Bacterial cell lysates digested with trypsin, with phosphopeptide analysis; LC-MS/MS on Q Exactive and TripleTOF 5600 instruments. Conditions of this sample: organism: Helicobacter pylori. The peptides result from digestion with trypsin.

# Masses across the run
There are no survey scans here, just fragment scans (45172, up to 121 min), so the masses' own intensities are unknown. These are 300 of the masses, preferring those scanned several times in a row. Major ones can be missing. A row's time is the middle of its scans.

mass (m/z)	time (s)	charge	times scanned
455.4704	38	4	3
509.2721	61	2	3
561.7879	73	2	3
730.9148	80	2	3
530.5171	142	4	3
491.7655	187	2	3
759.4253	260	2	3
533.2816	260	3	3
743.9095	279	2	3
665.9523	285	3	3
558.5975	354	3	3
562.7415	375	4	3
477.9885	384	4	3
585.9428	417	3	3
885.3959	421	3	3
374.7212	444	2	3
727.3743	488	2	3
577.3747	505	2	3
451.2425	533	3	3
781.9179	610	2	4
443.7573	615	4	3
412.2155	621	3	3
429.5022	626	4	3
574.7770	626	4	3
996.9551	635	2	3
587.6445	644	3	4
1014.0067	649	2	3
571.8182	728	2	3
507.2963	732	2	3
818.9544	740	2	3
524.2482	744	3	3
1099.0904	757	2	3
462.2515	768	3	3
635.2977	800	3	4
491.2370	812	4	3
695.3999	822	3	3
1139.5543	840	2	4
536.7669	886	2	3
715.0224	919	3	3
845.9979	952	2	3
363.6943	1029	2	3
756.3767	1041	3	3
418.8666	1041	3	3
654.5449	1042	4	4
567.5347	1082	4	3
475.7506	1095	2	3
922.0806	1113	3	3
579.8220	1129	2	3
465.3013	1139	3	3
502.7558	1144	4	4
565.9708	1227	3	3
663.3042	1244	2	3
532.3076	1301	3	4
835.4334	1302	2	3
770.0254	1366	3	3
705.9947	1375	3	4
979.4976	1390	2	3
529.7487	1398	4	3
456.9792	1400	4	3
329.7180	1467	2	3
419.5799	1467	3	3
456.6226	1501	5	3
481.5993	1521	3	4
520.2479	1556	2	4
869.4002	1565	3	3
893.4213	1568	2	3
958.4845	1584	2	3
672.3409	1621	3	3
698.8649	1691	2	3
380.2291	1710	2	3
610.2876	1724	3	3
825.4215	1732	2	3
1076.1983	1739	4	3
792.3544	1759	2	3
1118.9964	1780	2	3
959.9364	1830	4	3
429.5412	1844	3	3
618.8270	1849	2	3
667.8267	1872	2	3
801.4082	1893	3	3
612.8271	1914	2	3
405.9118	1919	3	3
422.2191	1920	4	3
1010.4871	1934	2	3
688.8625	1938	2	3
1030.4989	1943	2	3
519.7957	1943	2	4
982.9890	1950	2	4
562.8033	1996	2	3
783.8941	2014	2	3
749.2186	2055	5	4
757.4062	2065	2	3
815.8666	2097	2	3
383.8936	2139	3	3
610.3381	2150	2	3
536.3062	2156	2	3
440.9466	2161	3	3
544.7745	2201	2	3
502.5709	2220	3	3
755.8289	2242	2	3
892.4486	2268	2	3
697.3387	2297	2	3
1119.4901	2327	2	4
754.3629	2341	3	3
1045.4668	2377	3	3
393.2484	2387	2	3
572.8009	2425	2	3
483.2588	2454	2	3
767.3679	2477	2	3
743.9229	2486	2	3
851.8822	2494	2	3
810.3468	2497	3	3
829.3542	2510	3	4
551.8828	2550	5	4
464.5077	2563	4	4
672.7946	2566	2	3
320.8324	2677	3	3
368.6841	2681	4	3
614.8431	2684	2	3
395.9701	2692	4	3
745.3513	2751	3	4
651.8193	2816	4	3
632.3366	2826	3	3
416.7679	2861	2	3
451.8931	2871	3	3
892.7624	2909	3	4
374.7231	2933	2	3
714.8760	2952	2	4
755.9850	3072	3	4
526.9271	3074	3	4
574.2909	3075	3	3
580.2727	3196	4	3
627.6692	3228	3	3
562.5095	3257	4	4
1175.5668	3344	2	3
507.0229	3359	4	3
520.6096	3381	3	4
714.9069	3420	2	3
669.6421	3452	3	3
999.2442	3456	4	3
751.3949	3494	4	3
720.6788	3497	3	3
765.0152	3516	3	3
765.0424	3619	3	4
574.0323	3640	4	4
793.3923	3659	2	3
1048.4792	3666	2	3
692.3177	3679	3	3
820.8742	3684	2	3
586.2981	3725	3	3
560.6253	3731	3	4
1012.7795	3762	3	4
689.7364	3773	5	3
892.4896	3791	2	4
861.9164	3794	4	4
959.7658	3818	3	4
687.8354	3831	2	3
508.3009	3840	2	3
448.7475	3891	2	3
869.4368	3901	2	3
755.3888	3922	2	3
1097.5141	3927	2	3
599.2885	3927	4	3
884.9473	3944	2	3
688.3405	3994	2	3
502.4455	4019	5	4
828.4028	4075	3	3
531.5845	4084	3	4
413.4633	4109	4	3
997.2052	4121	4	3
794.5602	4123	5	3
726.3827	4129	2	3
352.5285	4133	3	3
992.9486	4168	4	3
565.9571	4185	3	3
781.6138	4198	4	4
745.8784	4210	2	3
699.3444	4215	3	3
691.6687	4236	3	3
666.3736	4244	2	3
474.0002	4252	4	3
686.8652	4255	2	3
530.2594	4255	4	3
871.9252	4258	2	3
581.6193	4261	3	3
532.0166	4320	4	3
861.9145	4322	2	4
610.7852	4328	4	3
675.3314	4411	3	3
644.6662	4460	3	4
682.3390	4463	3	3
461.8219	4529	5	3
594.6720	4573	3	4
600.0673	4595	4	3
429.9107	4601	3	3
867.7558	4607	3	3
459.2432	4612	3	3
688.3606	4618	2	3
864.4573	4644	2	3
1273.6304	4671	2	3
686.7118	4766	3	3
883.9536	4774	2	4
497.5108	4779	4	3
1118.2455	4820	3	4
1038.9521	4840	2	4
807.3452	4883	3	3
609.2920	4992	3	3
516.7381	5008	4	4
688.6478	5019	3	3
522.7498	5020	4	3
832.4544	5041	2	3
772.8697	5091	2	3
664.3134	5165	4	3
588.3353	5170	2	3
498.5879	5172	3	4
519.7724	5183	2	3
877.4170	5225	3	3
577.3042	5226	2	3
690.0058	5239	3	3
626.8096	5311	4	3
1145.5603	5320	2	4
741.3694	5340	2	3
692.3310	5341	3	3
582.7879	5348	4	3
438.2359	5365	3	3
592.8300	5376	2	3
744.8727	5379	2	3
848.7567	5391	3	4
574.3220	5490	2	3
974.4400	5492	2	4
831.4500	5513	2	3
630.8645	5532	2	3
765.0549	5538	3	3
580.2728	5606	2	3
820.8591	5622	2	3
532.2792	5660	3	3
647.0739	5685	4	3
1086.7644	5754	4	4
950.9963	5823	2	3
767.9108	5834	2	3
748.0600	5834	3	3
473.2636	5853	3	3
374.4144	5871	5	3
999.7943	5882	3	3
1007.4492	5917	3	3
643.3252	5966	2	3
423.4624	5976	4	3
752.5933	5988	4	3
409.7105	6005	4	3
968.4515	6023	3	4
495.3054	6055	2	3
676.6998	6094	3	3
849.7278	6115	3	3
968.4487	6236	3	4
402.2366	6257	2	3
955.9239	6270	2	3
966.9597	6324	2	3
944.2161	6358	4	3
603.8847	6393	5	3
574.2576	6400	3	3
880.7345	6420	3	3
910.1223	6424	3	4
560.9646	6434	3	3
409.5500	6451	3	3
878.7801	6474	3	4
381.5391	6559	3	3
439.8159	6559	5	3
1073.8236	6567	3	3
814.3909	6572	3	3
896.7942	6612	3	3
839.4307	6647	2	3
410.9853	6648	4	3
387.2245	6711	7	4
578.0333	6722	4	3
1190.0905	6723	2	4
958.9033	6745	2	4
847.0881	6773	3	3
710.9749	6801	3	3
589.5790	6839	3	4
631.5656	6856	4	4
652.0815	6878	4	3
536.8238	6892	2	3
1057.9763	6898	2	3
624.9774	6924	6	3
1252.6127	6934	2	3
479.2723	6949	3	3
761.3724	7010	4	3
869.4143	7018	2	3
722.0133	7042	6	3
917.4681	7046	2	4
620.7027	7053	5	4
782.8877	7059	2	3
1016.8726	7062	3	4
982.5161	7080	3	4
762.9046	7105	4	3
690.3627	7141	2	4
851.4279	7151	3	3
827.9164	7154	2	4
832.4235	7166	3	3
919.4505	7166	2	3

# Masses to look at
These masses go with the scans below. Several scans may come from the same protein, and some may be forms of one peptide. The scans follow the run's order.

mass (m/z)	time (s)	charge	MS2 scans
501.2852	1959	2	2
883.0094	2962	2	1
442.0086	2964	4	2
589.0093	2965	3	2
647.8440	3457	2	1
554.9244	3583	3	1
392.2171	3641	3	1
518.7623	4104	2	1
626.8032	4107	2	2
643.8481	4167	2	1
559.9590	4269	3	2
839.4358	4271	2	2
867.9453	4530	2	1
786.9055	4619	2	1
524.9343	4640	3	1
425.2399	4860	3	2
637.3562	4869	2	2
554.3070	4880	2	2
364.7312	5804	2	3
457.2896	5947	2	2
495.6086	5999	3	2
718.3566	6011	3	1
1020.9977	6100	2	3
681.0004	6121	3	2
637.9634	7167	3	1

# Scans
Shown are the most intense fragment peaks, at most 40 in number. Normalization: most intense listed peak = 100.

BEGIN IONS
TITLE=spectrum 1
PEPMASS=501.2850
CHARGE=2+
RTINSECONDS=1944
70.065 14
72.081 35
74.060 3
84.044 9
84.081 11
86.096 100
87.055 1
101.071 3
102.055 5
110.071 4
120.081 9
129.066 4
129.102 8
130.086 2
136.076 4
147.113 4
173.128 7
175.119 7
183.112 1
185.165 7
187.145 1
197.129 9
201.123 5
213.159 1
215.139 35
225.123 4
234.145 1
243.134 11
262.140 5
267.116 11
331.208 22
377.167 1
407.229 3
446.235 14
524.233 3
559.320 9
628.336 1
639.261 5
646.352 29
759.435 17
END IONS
Peak identities:
72.081,V immonium
84.044,E-H2O immonium
86.096,L/I immonium
102.055,a1
173.128,internal IS-CO
175.119,y1
183.112,internal IS-H2O
201.123,internal IS
215.139,a2
225.123,b2-H2O
243.134,b2
331.208,y3
446.235,y4
559.320,y5
628.336,y6-H2O
646.352,y6
759.435,y7
Assignment: EIISIDGVR
Posterior probability: 0.99
Other candidates: none

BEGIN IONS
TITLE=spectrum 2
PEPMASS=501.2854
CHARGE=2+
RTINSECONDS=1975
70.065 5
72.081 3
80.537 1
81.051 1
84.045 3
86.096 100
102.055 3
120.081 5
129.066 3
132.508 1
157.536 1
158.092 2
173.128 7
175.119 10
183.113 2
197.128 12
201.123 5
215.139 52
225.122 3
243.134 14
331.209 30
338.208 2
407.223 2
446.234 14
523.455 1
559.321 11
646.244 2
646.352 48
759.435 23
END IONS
Same precursor as scan 1. Recurring here: scan 1's b2, y1, y3, y4, y5, y6 and y7.
Peak identities:
72.081,V immonium
84.045,E-H2O immonium
86.096,L/I immonium
102.055,a1
158.092,y1-NH3
173.128,internal IS-CO
175.119,y1
183.113,internal IS-H2O
201.123,internal IS
215.139,a2
225.122,b2-H2O
243.134,b2
331.209,y3
338.208,b3-H2O
446.234,y4
559.321,y5
646.352,y6
759.435,y7
Assignment: EIISIDGVR
Posterior probability: 0.99
Other candidates: none

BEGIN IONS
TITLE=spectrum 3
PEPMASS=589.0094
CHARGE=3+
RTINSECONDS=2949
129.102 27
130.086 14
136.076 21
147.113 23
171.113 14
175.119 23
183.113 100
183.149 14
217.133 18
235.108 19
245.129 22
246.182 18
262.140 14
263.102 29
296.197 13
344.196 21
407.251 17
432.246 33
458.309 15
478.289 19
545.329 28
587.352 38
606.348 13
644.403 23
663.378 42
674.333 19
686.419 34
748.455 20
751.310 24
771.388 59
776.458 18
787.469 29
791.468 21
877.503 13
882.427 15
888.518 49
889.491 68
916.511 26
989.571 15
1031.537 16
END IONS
Peak identities:
129.102,y1-H2O
130.086,y1-NH3
147.113,y1
246.182,y2
344.196,internal PFV
407.251,b3
432.246,y4
478.289,b4
545.329,y5
606.348,b5
644.403,y6
663.378,b6
748.455,a7
776.458,b7
791.468,y7
877.503,b8
888.518,y8
989.571,y9
Assignment: RLHAQGITPFVIGEVK
Posterior probability: 0.99
Other candidates: none

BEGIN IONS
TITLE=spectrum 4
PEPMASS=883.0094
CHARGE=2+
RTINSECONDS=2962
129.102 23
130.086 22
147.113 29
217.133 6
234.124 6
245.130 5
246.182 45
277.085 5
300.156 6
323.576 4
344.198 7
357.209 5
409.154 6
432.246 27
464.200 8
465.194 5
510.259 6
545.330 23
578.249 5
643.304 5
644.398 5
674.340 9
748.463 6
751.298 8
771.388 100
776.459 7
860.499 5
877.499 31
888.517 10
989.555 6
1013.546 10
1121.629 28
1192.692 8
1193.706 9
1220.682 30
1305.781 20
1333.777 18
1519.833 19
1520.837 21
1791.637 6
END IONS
Same neutral mass as scan 3, at another charge and at about the same time. Recurring here: scan 3's b8, y1, y2, y4, y5, y6, y8 and y9.
Peak identities:
129.102,y1-H2O
130.086,y1-NH3
147.113,y1
217.133,internal PF-CO
245.130,internal PF
246.182,y2
300.156,internal IGE
344.198,internal PFV
357.209,y3-H2O
432.246,y4
545.330,y5
644.398,y6
748.463,a7
776.459,b7
877.499,b8
888.517,y8
989.555,y9
1121.629,b10
1192.692,a11
1220.682,b11
1305.781,a12
1333.777,b12
1519.833,b14
1520.837,b14 iso1
Assignment: RLHAQGITPFVIGEVK
Posterior probability: 0.90
Other candidates: none
Another precursor seems to contribute: NFM[Oxidation]ENVIQPPISDDK (2+), giving b3 409.154, y4 464.200, y6 674.340, y7 771.388

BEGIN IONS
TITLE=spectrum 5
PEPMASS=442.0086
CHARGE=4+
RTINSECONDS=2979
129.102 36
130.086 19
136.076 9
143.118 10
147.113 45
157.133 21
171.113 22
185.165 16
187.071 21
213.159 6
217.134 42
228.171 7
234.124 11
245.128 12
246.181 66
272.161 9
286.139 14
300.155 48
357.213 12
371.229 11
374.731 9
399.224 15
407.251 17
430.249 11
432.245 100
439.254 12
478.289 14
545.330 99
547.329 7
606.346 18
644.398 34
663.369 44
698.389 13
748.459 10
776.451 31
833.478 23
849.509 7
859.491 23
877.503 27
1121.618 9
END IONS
The same neutral mass as scan 4, in a different charge state and at about the same time. The peaks in common include scan 4's b7, b8, b10, y1, y2, y4, y5 and y6.
Peak identities:
129.102,y1-H2O
130.086,y1-NH3
143.118,internal GI-CO
147.113,y1
171.113,internal GI
185.165,internal VI-CO
187.071,internal GE
213.159,internal VI
217.134,internal PF-CO
228.171,y2-H2O
245.128,internal PF
246.181,y2
272.161,internal GIT
286.139,internal GEV
300.155,internal IGE
357.213,y3-H2O
399.224,internal VIGE
407.251,b3
430.249,b8-H2O^2
432.245,y4
439.254,b8^2
478.289,b4
545.330,y5
606.346,b5
644.398,y6
663.369,b6
748.459,a7
776.451,b7
849.509,a8
859.491,b8-H2O
877.503,b8
1121.618,b10
Assignment: RLHAQGITPFVIGEVK
Posterior probability: 0.99
Other candidates: none

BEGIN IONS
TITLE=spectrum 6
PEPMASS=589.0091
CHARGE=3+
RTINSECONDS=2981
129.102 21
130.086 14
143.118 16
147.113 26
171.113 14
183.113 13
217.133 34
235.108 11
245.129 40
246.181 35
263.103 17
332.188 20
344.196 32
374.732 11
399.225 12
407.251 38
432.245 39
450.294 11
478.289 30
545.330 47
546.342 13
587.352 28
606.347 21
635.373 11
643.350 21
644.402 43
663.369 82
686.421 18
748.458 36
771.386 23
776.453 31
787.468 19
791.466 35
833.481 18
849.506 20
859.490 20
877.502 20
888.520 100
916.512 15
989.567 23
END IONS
The same neutral mass as scan 5, in a different charge state and at about the same time. The peaks in common include that scan's b6, b7, b8, y1, y2, y4, y5 and y6.
Peak identities:
129.102,y1-H2O
130.086,y1-NH3
143.118,internal GI-CO
147.113,y1
171.113,internal GI
217.133,internal PF-CO
245.129,internal PF
246.181,y2
332.188,b6^2
344.196,internal PFV
399.225,internal VIGE
407.251,b3
432.245,y4
450.294,a4
478.289,b4
545.330,y5
606.347,b5
635.373,a6
644.402,y6
663.369,b6
748.458,a7
776.453,b7
791.466,y7
849.506,a8
859.490,b8-H2O
877.502,b8
888.520,y8
989.567,y9
Assignment: RLHAQGITPFVIGEVK
Posterior probability: 0.99
Other candidates: none

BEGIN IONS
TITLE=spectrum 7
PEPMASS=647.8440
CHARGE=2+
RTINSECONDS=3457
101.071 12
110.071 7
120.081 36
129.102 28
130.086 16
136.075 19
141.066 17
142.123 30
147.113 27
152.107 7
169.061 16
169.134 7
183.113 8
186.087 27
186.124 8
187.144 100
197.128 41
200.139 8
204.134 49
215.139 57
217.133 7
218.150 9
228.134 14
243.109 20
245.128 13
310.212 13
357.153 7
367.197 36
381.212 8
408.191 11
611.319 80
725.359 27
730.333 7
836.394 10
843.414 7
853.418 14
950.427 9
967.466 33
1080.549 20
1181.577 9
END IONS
Peak identities:
101.071,Q immonium
120.081,F immonium
129.102,y1-H2O
130.086,y1-NH3
136.075,Y immonium
147.113,y1
186.124,y2-H2O
187.144,a2
197.128,b2-H2O
200.139,internal LN-CO
204.134,y2
215.139,b2
217.133,internal PF-CO
228.134,internal LN
243.109,internal NQ
245.128,internal PF
310.212,b3-H2O
357.153,internal NQN
367.197,y3
408.191,internal PFY
611.319,y5
725.359,y6
836.394,y7-NH3
853.418,y7
950.427,y8-NH3
967.466,y8
1080.549,y9
Assignment: ITLNQNPFYGK
Posterior probability: 0.99
Other candidates: none

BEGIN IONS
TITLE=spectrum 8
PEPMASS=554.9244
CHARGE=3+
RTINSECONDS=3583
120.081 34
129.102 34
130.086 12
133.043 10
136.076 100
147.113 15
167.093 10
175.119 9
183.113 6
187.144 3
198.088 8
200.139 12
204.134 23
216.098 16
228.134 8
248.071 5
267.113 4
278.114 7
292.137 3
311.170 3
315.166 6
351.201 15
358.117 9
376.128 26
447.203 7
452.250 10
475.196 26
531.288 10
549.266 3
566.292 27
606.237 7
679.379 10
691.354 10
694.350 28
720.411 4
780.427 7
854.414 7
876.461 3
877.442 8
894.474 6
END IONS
Peak identities:
120.081,F immonium
129.102,y1-H2O
130.086,y1-NH3
133.043,a1
136.076,Y immonium
147.113,y1
198.088,internal SQ-H2O
200.139,internal QV-CO
204.134,y2
216.098,internal SQ
228.134,internal QV
248.071,b2
278.114,internal YN
315.166,internal SQV
351.201,y3
358.117,b3-H2O
376.128,b3
447.203,a4
452.250,y4
475.196,b4
549.266,y5-NH3
566.292,y5
606.237,b5
679.379,y6
780.427,y7
876.461,y8-H2O
877.442,y8-NH3
894.474,y8
Assignment: C[Carbamidomethyl]SQVMYNTINTFGK
Posterior probability: 0.99
Other candidates: none

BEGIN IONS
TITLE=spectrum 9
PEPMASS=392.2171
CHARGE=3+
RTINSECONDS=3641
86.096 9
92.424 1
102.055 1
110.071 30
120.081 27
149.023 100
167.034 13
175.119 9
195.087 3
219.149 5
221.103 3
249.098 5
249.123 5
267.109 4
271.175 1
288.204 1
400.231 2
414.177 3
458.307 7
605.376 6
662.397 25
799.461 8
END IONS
Peak identities:
86.096,L/I immonium
102.055,E immonium
110.071,H immonium
120.081,F immonium
175.119,y1
195.087,internal HG
219.149,a2
249.098,internal EH-H2O
267.109,internal EH
271.175,y2-NH3
288.204,y2
400.231,y7^2
414.177,internal FEH
458.307,y4
605.376,y5
662.397,y6
799.461,y7
Assignment: VFEHGFGLIR
Posterior probability: 0.99
Other candidates: none

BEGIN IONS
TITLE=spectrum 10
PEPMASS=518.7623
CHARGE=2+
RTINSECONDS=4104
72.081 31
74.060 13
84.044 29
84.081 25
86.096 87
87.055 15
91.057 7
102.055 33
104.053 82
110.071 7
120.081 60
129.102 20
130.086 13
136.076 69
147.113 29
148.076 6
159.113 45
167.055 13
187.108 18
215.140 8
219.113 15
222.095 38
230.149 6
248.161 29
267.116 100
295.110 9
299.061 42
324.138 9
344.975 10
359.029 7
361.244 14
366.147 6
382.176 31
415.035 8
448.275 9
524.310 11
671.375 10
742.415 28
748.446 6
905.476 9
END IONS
Peak identities:
74.060,T immonium
84.081,K-NH3 immonium
86.096,L/I immonium
104.053,M immonium
120.081,F immonium
129.102,y1-H2O
130.086,y1-NH3
136.076,Y immonium
147.113,y1
215.140,internal IT
219.113,internal AF
230.149,y2-H2O
248.161,y2
267.116,a2
295.110,b2
361.244,y3
366.147,b3
382.176,internal YAF
524.310,y4
671.375,y5
742.415,y6
905.476,y7
Assignment: MYAFYITK
Posterior probability: 0.99
Other candidates: none

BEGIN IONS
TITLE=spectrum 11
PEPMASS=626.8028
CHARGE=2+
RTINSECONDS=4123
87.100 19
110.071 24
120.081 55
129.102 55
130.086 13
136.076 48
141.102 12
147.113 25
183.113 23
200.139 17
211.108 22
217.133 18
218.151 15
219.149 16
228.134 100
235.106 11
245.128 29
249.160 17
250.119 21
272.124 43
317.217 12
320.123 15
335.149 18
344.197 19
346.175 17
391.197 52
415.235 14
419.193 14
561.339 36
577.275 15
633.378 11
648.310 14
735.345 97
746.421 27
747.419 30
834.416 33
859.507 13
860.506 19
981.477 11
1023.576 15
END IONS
Peak identities:
120.081,F immonium
129.102,a2
272.124,b3
320.123,internal GDF
335.149,y2
391.197,a4
419.193,b4
577.275,y4
648.310,y5
735.345,y6
834.416,y7
981.477,y8
Assignment: VGDFVSAIEC[Carbamidomethyl]R
Posterior probability: 0.99
Other candidates: none

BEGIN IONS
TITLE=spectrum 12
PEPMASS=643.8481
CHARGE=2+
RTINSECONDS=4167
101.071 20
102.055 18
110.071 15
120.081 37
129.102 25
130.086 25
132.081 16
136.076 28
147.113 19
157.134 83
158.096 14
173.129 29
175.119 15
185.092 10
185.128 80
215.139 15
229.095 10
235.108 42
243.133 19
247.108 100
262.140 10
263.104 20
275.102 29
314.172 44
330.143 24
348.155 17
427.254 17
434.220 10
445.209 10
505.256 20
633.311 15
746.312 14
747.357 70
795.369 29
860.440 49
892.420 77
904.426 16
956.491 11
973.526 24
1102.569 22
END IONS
Peak identities:
101.071,Q immonium
102.055,E immonium
157.134,a2
175.119,y1
185.128,b2
314.172,b3
427.254,b4
434.220,y3
505.256,y4
633.311,y5
747.357,y6
860.440,y7
956.491,y8-NH3
973.526,y8
1102.569,y9
Assignment: ALELINQAMQR
Posterior probability: 0.99
Other candidates: none

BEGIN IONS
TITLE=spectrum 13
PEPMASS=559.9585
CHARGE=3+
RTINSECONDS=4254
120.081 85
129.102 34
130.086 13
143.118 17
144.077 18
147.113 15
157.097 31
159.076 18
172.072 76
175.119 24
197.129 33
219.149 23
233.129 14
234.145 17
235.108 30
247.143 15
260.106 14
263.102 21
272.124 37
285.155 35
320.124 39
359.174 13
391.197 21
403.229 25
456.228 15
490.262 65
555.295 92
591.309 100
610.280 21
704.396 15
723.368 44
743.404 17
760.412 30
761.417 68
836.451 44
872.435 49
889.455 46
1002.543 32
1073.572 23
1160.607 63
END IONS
Compared with scan 11, the neutral mass is about 425.26 Da heavier. Shared peaks include scan 11's b3. Moved by the same mass: scan 11's y2 to 760.412 (y6 here), y4 to 1002.543 (y8 here), y5 to 1073.572 (y9 here), y6 to 1160.607 (y10 here).
Peak identities:
120.081,F immonium
129.102,a2
130.086,y1-NH3
147.113,y1
157.097,b2
234.145,y2
272.124,b3
320.124,internal GDF
760.412,y6
872.435,y7-NH3
889.455,y7
1002.543,y8
1073.572,y9
1160.607,y10
Assignment: VGDFVSAIEC[Carbamidomethyl]RPLSK
Posterior probability: 0.99
Other candidates: none

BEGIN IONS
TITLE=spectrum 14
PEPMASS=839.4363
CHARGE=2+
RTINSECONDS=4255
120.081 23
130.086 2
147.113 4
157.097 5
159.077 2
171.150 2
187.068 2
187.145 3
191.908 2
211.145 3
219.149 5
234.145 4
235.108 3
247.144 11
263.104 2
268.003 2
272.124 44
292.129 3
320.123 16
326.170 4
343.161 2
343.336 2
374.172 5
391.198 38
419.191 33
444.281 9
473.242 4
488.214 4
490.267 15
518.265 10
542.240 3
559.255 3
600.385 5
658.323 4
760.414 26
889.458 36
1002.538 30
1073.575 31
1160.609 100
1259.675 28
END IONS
Same neutral mass as scan 13, in a different charge state and at about the same time. Recurring here: that scan's b3, y1, y2, y6, y7, y8, y9 and y10.
Peak identities:
120.081,F immonium
130.086,y1-NH3
147.113,y1
157.097,b2
159.077,internal SA
211.145,internal PL
219.149,internal FV-CO
234.145,y2
235.108,internal DF-CO
247.144,internal FV
263.104,internal DF
272.124,b3
320.123,internal GDF
391.198,a4
419.191,b4
444.281,y4
490.267,a5
518.265,b5
600.385,y5
658.323,b7-H2O
760.414,y6
889.458,y7
1002.538,y8
1073.575,y9
1160.609,y10
1259.675,y11
Assignment: VGDFVSAIEC[Carbamidomethyl]RPLSK
Posterior probability: 0.99
Other candidates: none

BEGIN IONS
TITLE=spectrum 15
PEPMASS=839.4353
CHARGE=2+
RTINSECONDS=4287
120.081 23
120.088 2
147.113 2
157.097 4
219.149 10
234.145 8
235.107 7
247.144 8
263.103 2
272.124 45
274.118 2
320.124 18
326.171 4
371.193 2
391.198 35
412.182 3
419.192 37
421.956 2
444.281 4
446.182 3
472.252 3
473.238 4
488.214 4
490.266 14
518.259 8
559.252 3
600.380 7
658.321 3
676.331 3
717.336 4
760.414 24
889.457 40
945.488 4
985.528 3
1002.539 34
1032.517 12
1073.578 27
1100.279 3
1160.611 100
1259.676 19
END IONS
The same precursor as scan 14. Recurring here: that scan's y4, y5, y6, y7, y8, y9, y10 and y11.
Peak identities:
120.081,F immonium
147.113,y1
157.097,b2
219.149,internal FV-CO
234.145,y2
235.107,internal DF-CO
247.144,internal FV
263.103,internal DF
272.124,b3
320.124,internal GDF
391.198,a4
419.192,b4
444.281,y4
446.182,internal EC[Carbamidomethyl]R
490.266,a5
518.259,b5
600.380,y5
658.321,b7-H2O
676.331,b7
760.414,y6
889.457,y7
1002.539,y8
1073.578,y9
1160.611,y10
1259.676,y11
Assignment: VGDFVSAIEC[Carbamidomethyl]RPLSK
Posterior probability: 0.99
Other candidates: none

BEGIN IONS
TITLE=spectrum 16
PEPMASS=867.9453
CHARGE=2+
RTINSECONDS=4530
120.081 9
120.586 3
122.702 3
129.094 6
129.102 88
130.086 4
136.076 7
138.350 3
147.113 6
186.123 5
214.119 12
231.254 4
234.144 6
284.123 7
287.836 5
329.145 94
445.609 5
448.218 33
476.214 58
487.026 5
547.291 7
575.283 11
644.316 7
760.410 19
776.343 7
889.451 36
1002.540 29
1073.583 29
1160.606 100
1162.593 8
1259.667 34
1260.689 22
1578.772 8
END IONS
Relative to scan 14, this peptide measures about 57.02 Da heavier. The peaks in common include that scan's y1, y2, y6, y7, y8, y9, y10 and y11. Moved by the same mass: scan 14's b2 to 214.119, b3 to 329.145, b4 to 476.214, b5 to 575.283.
Peak identities:
120.081,F immonium
129.102,a1
130.086,y1-NH3
147.113,y1
186.123,a2
214.119,b2
234.144,y2
329.145,b3
448.218,a4
476.214,b4
575.283,b5
760.410,y6
889.451,y7
1002.540,y8
1073.583,y9
1160.606,y10
1259.667,y11
1578.772,y14
Assignment: [Carbamidomethyl]-VGDFVSAIEC[Carbamidomethyl]RPLSK
Posterior probability: 0.90
Other candidates: none

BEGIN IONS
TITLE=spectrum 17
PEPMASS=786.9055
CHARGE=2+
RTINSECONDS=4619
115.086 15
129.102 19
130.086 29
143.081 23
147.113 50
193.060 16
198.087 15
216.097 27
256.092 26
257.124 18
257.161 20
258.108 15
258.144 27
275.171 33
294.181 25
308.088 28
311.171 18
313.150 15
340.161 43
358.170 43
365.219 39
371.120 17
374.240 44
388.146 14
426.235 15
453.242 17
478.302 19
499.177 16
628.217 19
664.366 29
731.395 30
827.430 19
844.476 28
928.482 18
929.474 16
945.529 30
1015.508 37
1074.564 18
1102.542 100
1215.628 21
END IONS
Peak identities:
115.086,a2
129.102,y1-H2O
130.086,y1-NH3
143.081,b2
147.113,y1
198.087,internal NT-H2O
216.097,internal NT
257.124,b3
294.181,y2
340.161,b4-H2O
358.170,b4
365.219,y3
453.242,b5-H2O
478.302,y4
664.366,y6
827.430,y7
928.482,y8
1015.508,y9
1102.542,y10
1215.628,y11
Assignment: AANTLSSTYGEIAFK
Posterior probability: 0.90
Other candidates: none

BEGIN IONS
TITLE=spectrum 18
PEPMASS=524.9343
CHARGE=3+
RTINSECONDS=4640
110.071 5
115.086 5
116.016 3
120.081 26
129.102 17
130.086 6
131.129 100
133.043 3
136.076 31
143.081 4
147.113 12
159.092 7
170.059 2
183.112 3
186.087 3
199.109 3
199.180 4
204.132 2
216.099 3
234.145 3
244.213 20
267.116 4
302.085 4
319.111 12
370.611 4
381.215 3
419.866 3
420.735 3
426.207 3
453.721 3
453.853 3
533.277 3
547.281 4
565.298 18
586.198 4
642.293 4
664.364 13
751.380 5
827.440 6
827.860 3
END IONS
The same neutral mass as scan 17, in a different charge state and at about the same time. The peaks in common include that scan's b2, y1 and y6.
Peak identities:
115.086,a2
120.081,F immonium
129.102,y1-H2O
130.086,y1-NH3
136.076,Y immonium
143.081,b2
147.113,y1
183.112,y3^2
664.364,y6
751.380,y14^2
Assignment: AANTLSSTYGEIAFK
Posterior probability: 0.90
Other candidates: none

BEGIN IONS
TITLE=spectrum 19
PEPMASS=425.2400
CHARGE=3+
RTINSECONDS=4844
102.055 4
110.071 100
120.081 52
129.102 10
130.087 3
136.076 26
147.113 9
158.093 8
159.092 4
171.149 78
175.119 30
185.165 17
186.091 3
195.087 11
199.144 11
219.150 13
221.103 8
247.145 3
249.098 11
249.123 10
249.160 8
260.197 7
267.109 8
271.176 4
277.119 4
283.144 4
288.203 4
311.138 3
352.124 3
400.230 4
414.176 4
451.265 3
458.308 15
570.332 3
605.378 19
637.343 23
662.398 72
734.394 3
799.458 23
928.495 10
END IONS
Compared with scan 9, the neutral mass is about 99.07 Da heavier. Recurring here: that scan's y1, y2, y4, y5, y6, y7 and y7^2.
Peak identities:
102.055,E immonium
110.071,H immonium
120.081,F immonium
158.093,y1-NH3
171.149,a2
175.119,y1
195.087,internal HG
199.144,b2
219.150,internal VF-CO
247.145,internal VF
249.098,internal EH-H2O
249.123,internal FE-CO
267.109,internal EH
271.176,y2-NH3
277.119,internal FE
288.203,y2
400.230,y7^2
414.176,internal FEH
458.308,y4
605.378,y5
662.398,y6
799.458,y7
928.495,y8
Assignment: VVFEHGFGLIR
Posterior probability: 0.99
Other candidates: none

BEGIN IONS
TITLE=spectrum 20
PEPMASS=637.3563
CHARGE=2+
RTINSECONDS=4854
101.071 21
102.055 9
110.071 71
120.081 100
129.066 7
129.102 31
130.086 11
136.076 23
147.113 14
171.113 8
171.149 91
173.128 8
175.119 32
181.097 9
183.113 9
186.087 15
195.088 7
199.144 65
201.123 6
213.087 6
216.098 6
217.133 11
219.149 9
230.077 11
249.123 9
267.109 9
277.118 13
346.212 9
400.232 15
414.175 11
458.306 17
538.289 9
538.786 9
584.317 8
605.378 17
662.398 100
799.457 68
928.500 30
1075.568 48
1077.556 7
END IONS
The same neutral mass as scan 19, at another charge and at about the same time. Shared peaks include scan 19's b2, y1, y4, y5, y6, y7, y7^2 and y8.
Peak identities:
102.055,E immonium
110.071,H immonium
120.081,F immonium
171.113,internal GL
171.149,a2
175.119,y1
195.088,internal HG
199.144,b2
249.123,internal FE-CO
267.109,internal EH
277.118,internal FE
346.212,b3
400.232,y7^2
414.175,internal FEH
458.306,y4
538.289,y9^2
538.786,y9^2 iso1
605.378,y5
662.398,y6
799.457,y7
928.500,y8
1075.568,y9
Assignment: VVFEHGFGLIR
Posterior probability: 0.99
Other candidates: none

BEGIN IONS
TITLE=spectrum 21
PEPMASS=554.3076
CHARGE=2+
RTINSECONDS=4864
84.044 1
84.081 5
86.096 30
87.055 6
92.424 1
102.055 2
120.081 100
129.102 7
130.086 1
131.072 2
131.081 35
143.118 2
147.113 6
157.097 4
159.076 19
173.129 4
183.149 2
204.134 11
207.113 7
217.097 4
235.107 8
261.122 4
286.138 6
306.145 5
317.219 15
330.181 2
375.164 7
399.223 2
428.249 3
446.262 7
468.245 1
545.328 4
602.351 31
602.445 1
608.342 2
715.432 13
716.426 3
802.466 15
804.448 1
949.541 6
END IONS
Peak identities:
84.044,E-H2O immonium
84.081,K-NH3 immonium
86.096,L/I immonium
102.055,E immonium
120.081,F immonium
129.102,y1-H2O
130.086,y1-NH3
131.081,a2
147.113,y1
157.097,internal GV
159.076,b2
204.134,y2
207.113,internal FS-CO
217.097,internal FS-H2O
235.107,internal FS
286.138,internal GVE
306.145,b3
317.219,y3
375.164,b4-H2O
399.223,internal IGVE
428.249,y4-H2O
446.262,y4
545.328,y5
602.351,y6
715.432,y7
802.466,y8
949.541,y9
Assignment: SAFSIGVELGK
Posterior probability: 0.99
Other candidates: none

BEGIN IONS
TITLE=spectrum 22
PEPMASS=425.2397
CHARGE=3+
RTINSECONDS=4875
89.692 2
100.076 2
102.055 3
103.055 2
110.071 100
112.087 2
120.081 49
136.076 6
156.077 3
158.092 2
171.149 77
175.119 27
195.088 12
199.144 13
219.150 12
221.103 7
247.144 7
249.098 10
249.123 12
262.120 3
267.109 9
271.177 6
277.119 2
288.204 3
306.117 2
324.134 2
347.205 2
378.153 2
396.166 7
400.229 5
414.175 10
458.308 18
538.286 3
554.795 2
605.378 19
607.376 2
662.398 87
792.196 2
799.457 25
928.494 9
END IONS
The same neutral mass as scan 20, at another charge and at about the same time. Shared peaks include scan 20's y1, y4, y5, y6, y7, y7^2, y8 and y9^2.
Peak identities:
102.055,E immonium
110.071,H immonium
112.087,R-NH3 immonium
120.081,F immonium
158.092,y1-NH3
171.149,a2
175.119,y1
195.088,internal HG
199.144,b2
219.150,internal VF-CO
247.144,internal VF
249.098,internal EH-H2O
249.123,internal FE-CO
262.120,internal GFG
267.109,internal EH
271.177,y2-NH3
277.119,internal FE
288.204,y2
396.166,internal FEH-H2O
400.229,y7^2
414.175,internal FEH
458.308,y4
538.286,y9^2
605.378,y5
662.398,y6
799.457,y7
928.494,y8
Assignment: VVFEHGFGLIR
Posterior probability: 0.99
Other candidates: none

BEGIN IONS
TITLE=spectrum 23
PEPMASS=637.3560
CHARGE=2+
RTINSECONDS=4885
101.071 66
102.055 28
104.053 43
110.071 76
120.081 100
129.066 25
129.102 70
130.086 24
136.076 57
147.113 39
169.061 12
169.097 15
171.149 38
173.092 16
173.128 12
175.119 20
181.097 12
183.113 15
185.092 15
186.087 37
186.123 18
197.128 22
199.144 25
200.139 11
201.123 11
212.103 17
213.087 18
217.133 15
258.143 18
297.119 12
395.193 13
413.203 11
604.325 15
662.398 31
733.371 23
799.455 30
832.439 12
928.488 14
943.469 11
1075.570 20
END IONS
The same neutral mass as scan 22, in a different charge state and at about the same time. Recurring here: scan 22's b2, y1, y6 and y7.
Peak identities:
102.055,E immonium
110.071,H immonium
120.081,F immonium
171.149,a2
175.119,y1
199.144,b2
662.398,y6
799.455,y7
1075.570,y9
Assignment: VVFEHGFGLIR
Posterior probability: 0.99
Other candidates: none

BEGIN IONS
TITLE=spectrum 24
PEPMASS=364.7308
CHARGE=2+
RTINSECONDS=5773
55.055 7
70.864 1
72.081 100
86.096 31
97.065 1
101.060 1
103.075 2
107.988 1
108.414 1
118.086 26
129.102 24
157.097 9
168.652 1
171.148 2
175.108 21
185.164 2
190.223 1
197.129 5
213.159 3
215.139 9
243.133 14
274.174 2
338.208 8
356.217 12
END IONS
Peak identities:
72.081,V immonium
86.096,L/I immonium
118.086,y1
157.097,y2-H2O
175.108,y2
185.164,internal LV-CO
213.159,internal LV
215.139,a2
243.133,b2
274.174,y3
338.208,b3-H2O
356.217,b3
Assignment: EILVVGV
Posterior probability: 0.95
Other candidates: none

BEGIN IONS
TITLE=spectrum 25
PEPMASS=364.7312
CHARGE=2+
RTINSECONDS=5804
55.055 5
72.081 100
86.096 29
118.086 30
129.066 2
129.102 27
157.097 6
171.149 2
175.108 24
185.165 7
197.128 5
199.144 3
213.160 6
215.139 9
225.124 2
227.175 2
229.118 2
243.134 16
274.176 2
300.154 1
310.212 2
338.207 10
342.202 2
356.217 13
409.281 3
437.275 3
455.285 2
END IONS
Same precursor as scan 24. Recurring here: that scan's b2, b3, y1, y2 and y3.
Peak identities:
72.081,V immonium
86.096,L/I immonium
118.086,y1
157.097,y2-H2O
171.149,internal VV-CO
175.108,y2
185.165,internal LV-CO
199.144,internal VV
213.160,internal LV
215.139,a2
225.124,b2-H2O
227.175,internal IL
243.134,b2
274.176,y3
338.207,b3-H2O
356.217,b3
437.275,b4-H2O
455.285,b4
Assignment: EILVVGV
Posterior probability: 0.95
Other candidates: none

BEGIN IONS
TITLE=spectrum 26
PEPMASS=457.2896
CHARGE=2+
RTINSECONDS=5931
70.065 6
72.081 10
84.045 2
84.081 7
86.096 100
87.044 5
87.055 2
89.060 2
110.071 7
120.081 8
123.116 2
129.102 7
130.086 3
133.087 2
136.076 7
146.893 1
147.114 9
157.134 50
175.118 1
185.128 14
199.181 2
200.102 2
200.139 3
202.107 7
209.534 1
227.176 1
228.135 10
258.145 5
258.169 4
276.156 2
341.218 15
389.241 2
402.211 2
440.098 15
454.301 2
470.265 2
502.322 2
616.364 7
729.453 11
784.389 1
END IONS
Peak identities:
84.045,E-H2O immonium
84.081,K-NH3 immonium
86.096,L/I immonium
87.055,N immonium
129.102,y1-H2O
130.086,y1-NH3
147.114,y1
157.134,a2
185.128,b2
199.181,internal LL-CO
200.139,internal LN-CO
227.176,internal LL
228.135,internal LN
258.145,y2-H2O
276.156,y2
341.218,internal LLN
389.241,y3
454.301,internal LLNL
470.265,internal NLLE
502.322,y4
616.364,y5
729.453,y6
Assignment: ALLNLLEK
Posterior probability: 0.98
Other candidates: none

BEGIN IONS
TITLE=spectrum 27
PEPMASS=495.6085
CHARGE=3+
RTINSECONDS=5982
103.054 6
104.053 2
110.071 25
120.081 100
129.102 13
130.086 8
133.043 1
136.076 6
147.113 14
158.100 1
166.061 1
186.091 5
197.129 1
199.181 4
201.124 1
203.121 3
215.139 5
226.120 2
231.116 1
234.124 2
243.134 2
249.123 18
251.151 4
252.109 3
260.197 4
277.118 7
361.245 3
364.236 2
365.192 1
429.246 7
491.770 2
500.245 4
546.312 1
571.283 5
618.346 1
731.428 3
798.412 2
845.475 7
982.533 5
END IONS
Peak identities:
110.071,H immonium
120.081,F immonium
129.102,y1-H2O
130.086,y1-NH3
147.113,y1
197.129,internal TL-H2O
215.139,internal TL
243.134,internal EI
249.123,a2
251.151,internal IH
252.109,internal HN
260.197,y2
277.118,b2
361.245,y3
364.236,internal IIH
365.192,internal IHN
491.770,y8^2
618.346,y5
731.428,y6
845.475,y7
982.533,y8
Assignment: FEIIHNLQETLK
Posterior probability: 0.99
Other candidates: none

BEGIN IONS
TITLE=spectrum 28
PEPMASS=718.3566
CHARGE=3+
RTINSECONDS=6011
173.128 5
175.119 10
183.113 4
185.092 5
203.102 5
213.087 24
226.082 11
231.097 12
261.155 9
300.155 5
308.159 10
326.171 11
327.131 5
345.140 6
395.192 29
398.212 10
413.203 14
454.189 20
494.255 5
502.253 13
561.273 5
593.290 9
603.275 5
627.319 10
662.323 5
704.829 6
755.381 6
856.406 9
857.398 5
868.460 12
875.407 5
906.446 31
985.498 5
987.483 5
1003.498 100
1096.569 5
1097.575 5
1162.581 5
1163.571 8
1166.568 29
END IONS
Peak identities:
203.102,a2
213.087,b2-H2O
231.097,b2
261.155,y2
300.155,internal EGI
326.171,b3-H2O
345.140,internal GTEG
398.212,y3
413.203,b4-H2O
502.253,y8^2
561.273,y4
662.323,y5
856.406,b9-H2O
906.446,y7
985.498,y8-H2O
1003.498,y8
1166.568,y9
Assignment: ETISVGTEGIYPPFTYHNK
Posterior probability: 0.90
Other candidates: none

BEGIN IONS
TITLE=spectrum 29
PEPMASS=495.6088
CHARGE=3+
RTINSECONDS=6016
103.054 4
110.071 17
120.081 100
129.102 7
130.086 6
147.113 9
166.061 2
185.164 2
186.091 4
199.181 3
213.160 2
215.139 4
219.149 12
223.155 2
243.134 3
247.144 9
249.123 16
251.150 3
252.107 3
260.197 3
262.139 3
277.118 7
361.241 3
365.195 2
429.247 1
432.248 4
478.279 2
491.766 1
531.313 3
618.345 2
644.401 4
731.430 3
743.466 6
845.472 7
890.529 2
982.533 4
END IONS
The same precursor as scan 27. The peaks in common include scan 27's y1, y2, y3, y5, y6, y7, y8 and y8^2.
Peak identities:
110.071,H immonium
120.081,F immonium
129.102,y1-H2O
130.086,y1-NH3
147.113,y1
215.139,internal TL
223.155,internal IH-CO
243.134,internal EI
249.123,a2
251.150,internal IH
252.107,internal HN
260.197,y2
277.118,b2
361.241,y3
365.195,internal IHN
478.279,internal IIHN
491.766,y8^2
618.345,y5
731.430,y6
845.472,y7
982.533,y8
Assignment: FEIIHNLQETLK
Posterior probability: 0.99
Other candidates: none
Another precursor seems to contribute: VFVLVGLDK (2+), giving b2 247.144, y2 262.139, y4 432.248, y5 531.313, y6 644.401, y7 743.466, y8 890.529

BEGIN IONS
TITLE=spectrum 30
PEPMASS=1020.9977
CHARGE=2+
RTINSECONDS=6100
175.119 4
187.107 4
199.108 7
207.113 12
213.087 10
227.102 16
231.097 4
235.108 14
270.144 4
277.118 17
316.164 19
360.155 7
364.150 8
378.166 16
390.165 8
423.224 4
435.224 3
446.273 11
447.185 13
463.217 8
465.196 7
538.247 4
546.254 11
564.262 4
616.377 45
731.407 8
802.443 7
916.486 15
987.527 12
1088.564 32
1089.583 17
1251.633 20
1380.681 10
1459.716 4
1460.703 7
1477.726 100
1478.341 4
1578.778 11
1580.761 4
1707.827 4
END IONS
Peak identities:
175.119,y1
187.107,b2
199.108,internal TP
207.113,internal SF-CO
213.087,internal ET-H2O
227.102,internal PE
231.097,internal ET
235.108,internal SF
277.118,internal FE
316.164,b3-H2O
360.155,internal FET-H2O
364.150,internal SFE
378.166,internal FET
390.165,internal PEY
435.224,a4
446.273,y4
463.217,b4
465.196,internal SFET
546.254,b5-H2O
564.262,b5
616.377,y6
731.407,y7
802.443,y8
916.486,y9
987.527,y10
1088.564,y11
1251.633,y12
1380.681,y13
1459.716,y14-H2O
1460.703,y14-NH3
1477.726,y14
1578.778,y15
1707.827,y16
Assignment: VSFETPEYTANADGIGTLR
Posterior probability: 0.99
Other candidates: none

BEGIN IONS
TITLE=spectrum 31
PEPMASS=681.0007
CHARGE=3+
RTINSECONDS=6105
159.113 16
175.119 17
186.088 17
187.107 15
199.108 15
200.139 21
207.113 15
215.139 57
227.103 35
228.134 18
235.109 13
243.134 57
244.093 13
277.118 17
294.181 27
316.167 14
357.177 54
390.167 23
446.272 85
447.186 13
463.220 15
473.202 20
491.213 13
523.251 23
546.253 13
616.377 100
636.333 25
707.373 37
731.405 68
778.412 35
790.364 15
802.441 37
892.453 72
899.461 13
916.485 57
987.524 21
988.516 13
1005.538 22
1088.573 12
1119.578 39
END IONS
Same neutral mass as scan 30, at another charge and at about the same time. The peaks in common include scan 30's y1, y4, y6, y7, y8, y9, y10 and y11.
Peak identities:
159.113,a2
175.119,y1
186.088,internal AN
187.107,b2
199.108,internal TP
207.113,internal SF-CO
215.139,internal TL
227.103,internal PE
228.134,internal GIG
235.109,internal SF
244.093,internal ADG
277.118,internal FE
316.167,b3-H2O
390.167,internal PEY
446.272,y4
463.220,b4
491.213,internal TPEY
546.253,b5-H2O
616.377,y6
731.405,y7
790.364,b7
802.441,y8
899.461,y9-NH3
916.485,y9
987.524,y10
1088.573,y11
Assignment: VSFETPEYTANADGIGTLR
Posterior probability: 0.99
Other candidates: none
Another precursor seems to contribute: IENLNAALNDFK (2+), giving b2 243.134, y2 294.181, b3 357.177, y4 523.251, y5 636.333, y6 707.373, y7 778.412, y8 892.453, y9 1005.538, y10 1119.578

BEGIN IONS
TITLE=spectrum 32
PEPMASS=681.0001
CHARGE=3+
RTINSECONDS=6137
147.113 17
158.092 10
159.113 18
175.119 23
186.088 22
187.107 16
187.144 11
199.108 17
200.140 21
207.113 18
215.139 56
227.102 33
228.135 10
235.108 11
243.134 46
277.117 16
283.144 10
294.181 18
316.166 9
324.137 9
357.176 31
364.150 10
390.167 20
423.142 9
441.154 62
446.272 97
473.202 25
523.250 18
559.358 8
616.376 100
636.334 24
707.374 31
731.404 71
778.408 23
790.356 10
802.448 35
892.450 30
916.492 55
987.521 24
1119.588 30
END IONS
Same precursor as scan 31. Shared peaks include that scan's b7, y1, y4, y6, y7, y8, y9 and y10.
Peak identities:
158.092,y1-NH3
159.113,a2
175.119,y1
186.088,internal AN
187.107,b2
187.144,internal TL-CO
199.108,internal TP
207.113,internal SF-CO
215.139,internal TL
227.102,internal PE
228.135,internal GIG
235.108,internal SF
277.117,internal FE
316.166,b3-H2O
357.176,internal ADGI
364.150,internal SFE
390.167,internal PEY
446.272,y4
559.358,y5
616.376,y6
731.404,y7
790.356,b7
802.448,y8
916.492,y9
987.521,y10
Assignment: VSFETPEYTANADGIGTLR
Posterior probability: 0.99
Other candidates: none

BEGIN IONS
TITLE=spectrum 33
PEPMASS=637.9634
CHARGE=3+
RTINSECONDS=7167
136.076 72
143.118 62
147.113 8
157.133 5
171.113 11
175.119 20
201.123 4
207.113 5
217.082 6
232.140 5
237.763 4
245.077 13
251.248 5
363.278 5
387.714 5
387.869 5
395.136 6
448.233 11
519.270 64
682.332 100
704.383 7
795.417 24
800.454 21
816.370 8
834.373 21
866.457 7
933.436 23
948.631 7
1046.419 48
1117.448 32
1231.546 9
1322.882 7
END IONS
Peak identities:
136.076,Y immonium
175.119,y1
395.136,internal YAC[Carbamidomethyl]
448.233,y3
519.270,y4
682.332,y5
795.417,y6
816.370,b6
866.457,y7
1046.419,b8
1117.448,b9
Assignment: ERYFGYDDALYAC[Carbamidomethyl]LR
Posterior probability: 0.99
Other candidates: none

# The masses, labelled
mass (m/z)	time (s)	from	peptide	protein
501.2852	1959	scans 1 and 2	EIISIDGVR	Phospho-sugar mutase (A0A4Y4WRS3)
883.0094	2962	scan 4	RLHAQGITPFVIGEVK	Phospho-sugar mutase (A0A4Y4WRS3)
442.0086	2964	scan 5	RLHAQGITPFVIGEVK	Phospho-sugar mutase (A0A4Y4WRS3)
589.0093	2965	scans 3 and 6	RLHAQGITPFVIGEVK	Phospho-sugar mutase (A0A4Y4WRS3)
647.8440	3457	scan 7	ITLNQNPFYGK	Phospho-sugar mutase (A0A4Y4WRS3)
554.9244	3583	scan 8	C[Carbamidomethyl]SQVMYNTINTFGK	Phospho-sugar mutase (A0A4Y4WRS3)
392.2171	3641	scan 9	VFEHGFGLIR	Phospho-sugar mutase (A0A4Y4WRS3)
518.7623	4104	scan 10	MYAFYITK	gmd
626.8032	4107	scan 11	VGDFVSAIEC[Carbamidomethyl]R	rpsQ
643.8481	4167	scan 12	ALELINQAMQR	Amino acid ABC transporter substrate-binding protein (A0AAW9KF51)
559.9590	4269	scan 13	VGDFVSAIEC[Carbamidomethyl]RPLSK	rpsQ
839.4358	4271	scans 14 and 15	VGDFVSAIEC[Carbamidomethyl]RPLSK	rpsQ
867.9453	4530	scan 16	[Carbamidomethyl]-VGDFVSAIEC[Carbamidomethyl]RPLSK	rpsQ
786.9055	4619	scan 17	AANTLSSTYGEIAFK	Amino acid ABC transporter substrate-binding protein (A0AAW9KF51)
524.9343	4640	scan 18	AANTLSSTYGEIAFK	Amino acid ABC transporter substrate-binding protein (A0AAW9KF51)
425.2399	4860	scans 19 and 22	VVFEHGFGLIR	Phospho-sugar mutase (A0A4Y4WRS3)
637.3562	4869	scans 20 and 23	VVFEHGFGLIR	Phospho-sugar mutase (A0A4Y4WRS3)
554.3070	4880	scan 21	SAFSIGVELGK	Phospho-sugar mutase (A0A4Y4WRS3)
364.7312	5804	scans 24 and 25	EILVVGV	rpsQ
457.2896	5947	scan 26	ALLNLLEK	Phospho-sugar mutase (A0A4Y4WRS3)
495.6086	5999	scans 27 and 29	FEIIHNLQETLK	a variant or close relative of Phospho-sugar mutase (A0A4Y4WRS3)
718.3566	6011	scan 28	ETISVGTEGIYPPFTYHNK	Amino acid ABC transporter substrate-binding protein (A0AAW9KF51)
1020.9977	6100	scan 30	VSFETPEYTANADGIGTLR	gmd
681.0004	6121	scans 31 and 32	VSFETPEYTANADGIGTLR	gmd
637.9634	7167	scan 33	ERYFGYDDALYAC[Carbamidomethyl]LR	Phospho-sugar mutase (A0A4Y4WRS3)

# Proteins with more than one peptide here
- Scans 1, 2, 3, 4, 5, 6, 7, 8, 9, 19, 20, 21, 22, 23, 26, 27, 29 and 33: 10 peptides of Phospho-sugar mutase (B0X69_08465, A0A4Y4WRS3) or of its close relatives.
- Scans 10, 30, 31 and 32: 2 peptides of GDP-mannose 4,6-dehydratase (gmd, O24885). These scans cover residues 96-114 and 164-171 of its 381 residues.
- Scans 11, 13, 14, 15, 16, 24 and 25: 3 peptides of Small ribosomal subunit protein uS17 (rpsQ, P66449). These scans cover residues 58-72 and 80-86 of its 86 residues.
- Scans 12, 17, 18 and 28: 3 peptides of Amino acid ABC transporter substrate-binding protein (RGC63_07600, A0AAW9KF51). These scans cover residues 32-50, 143-157 and 226-236 of its 258 residues.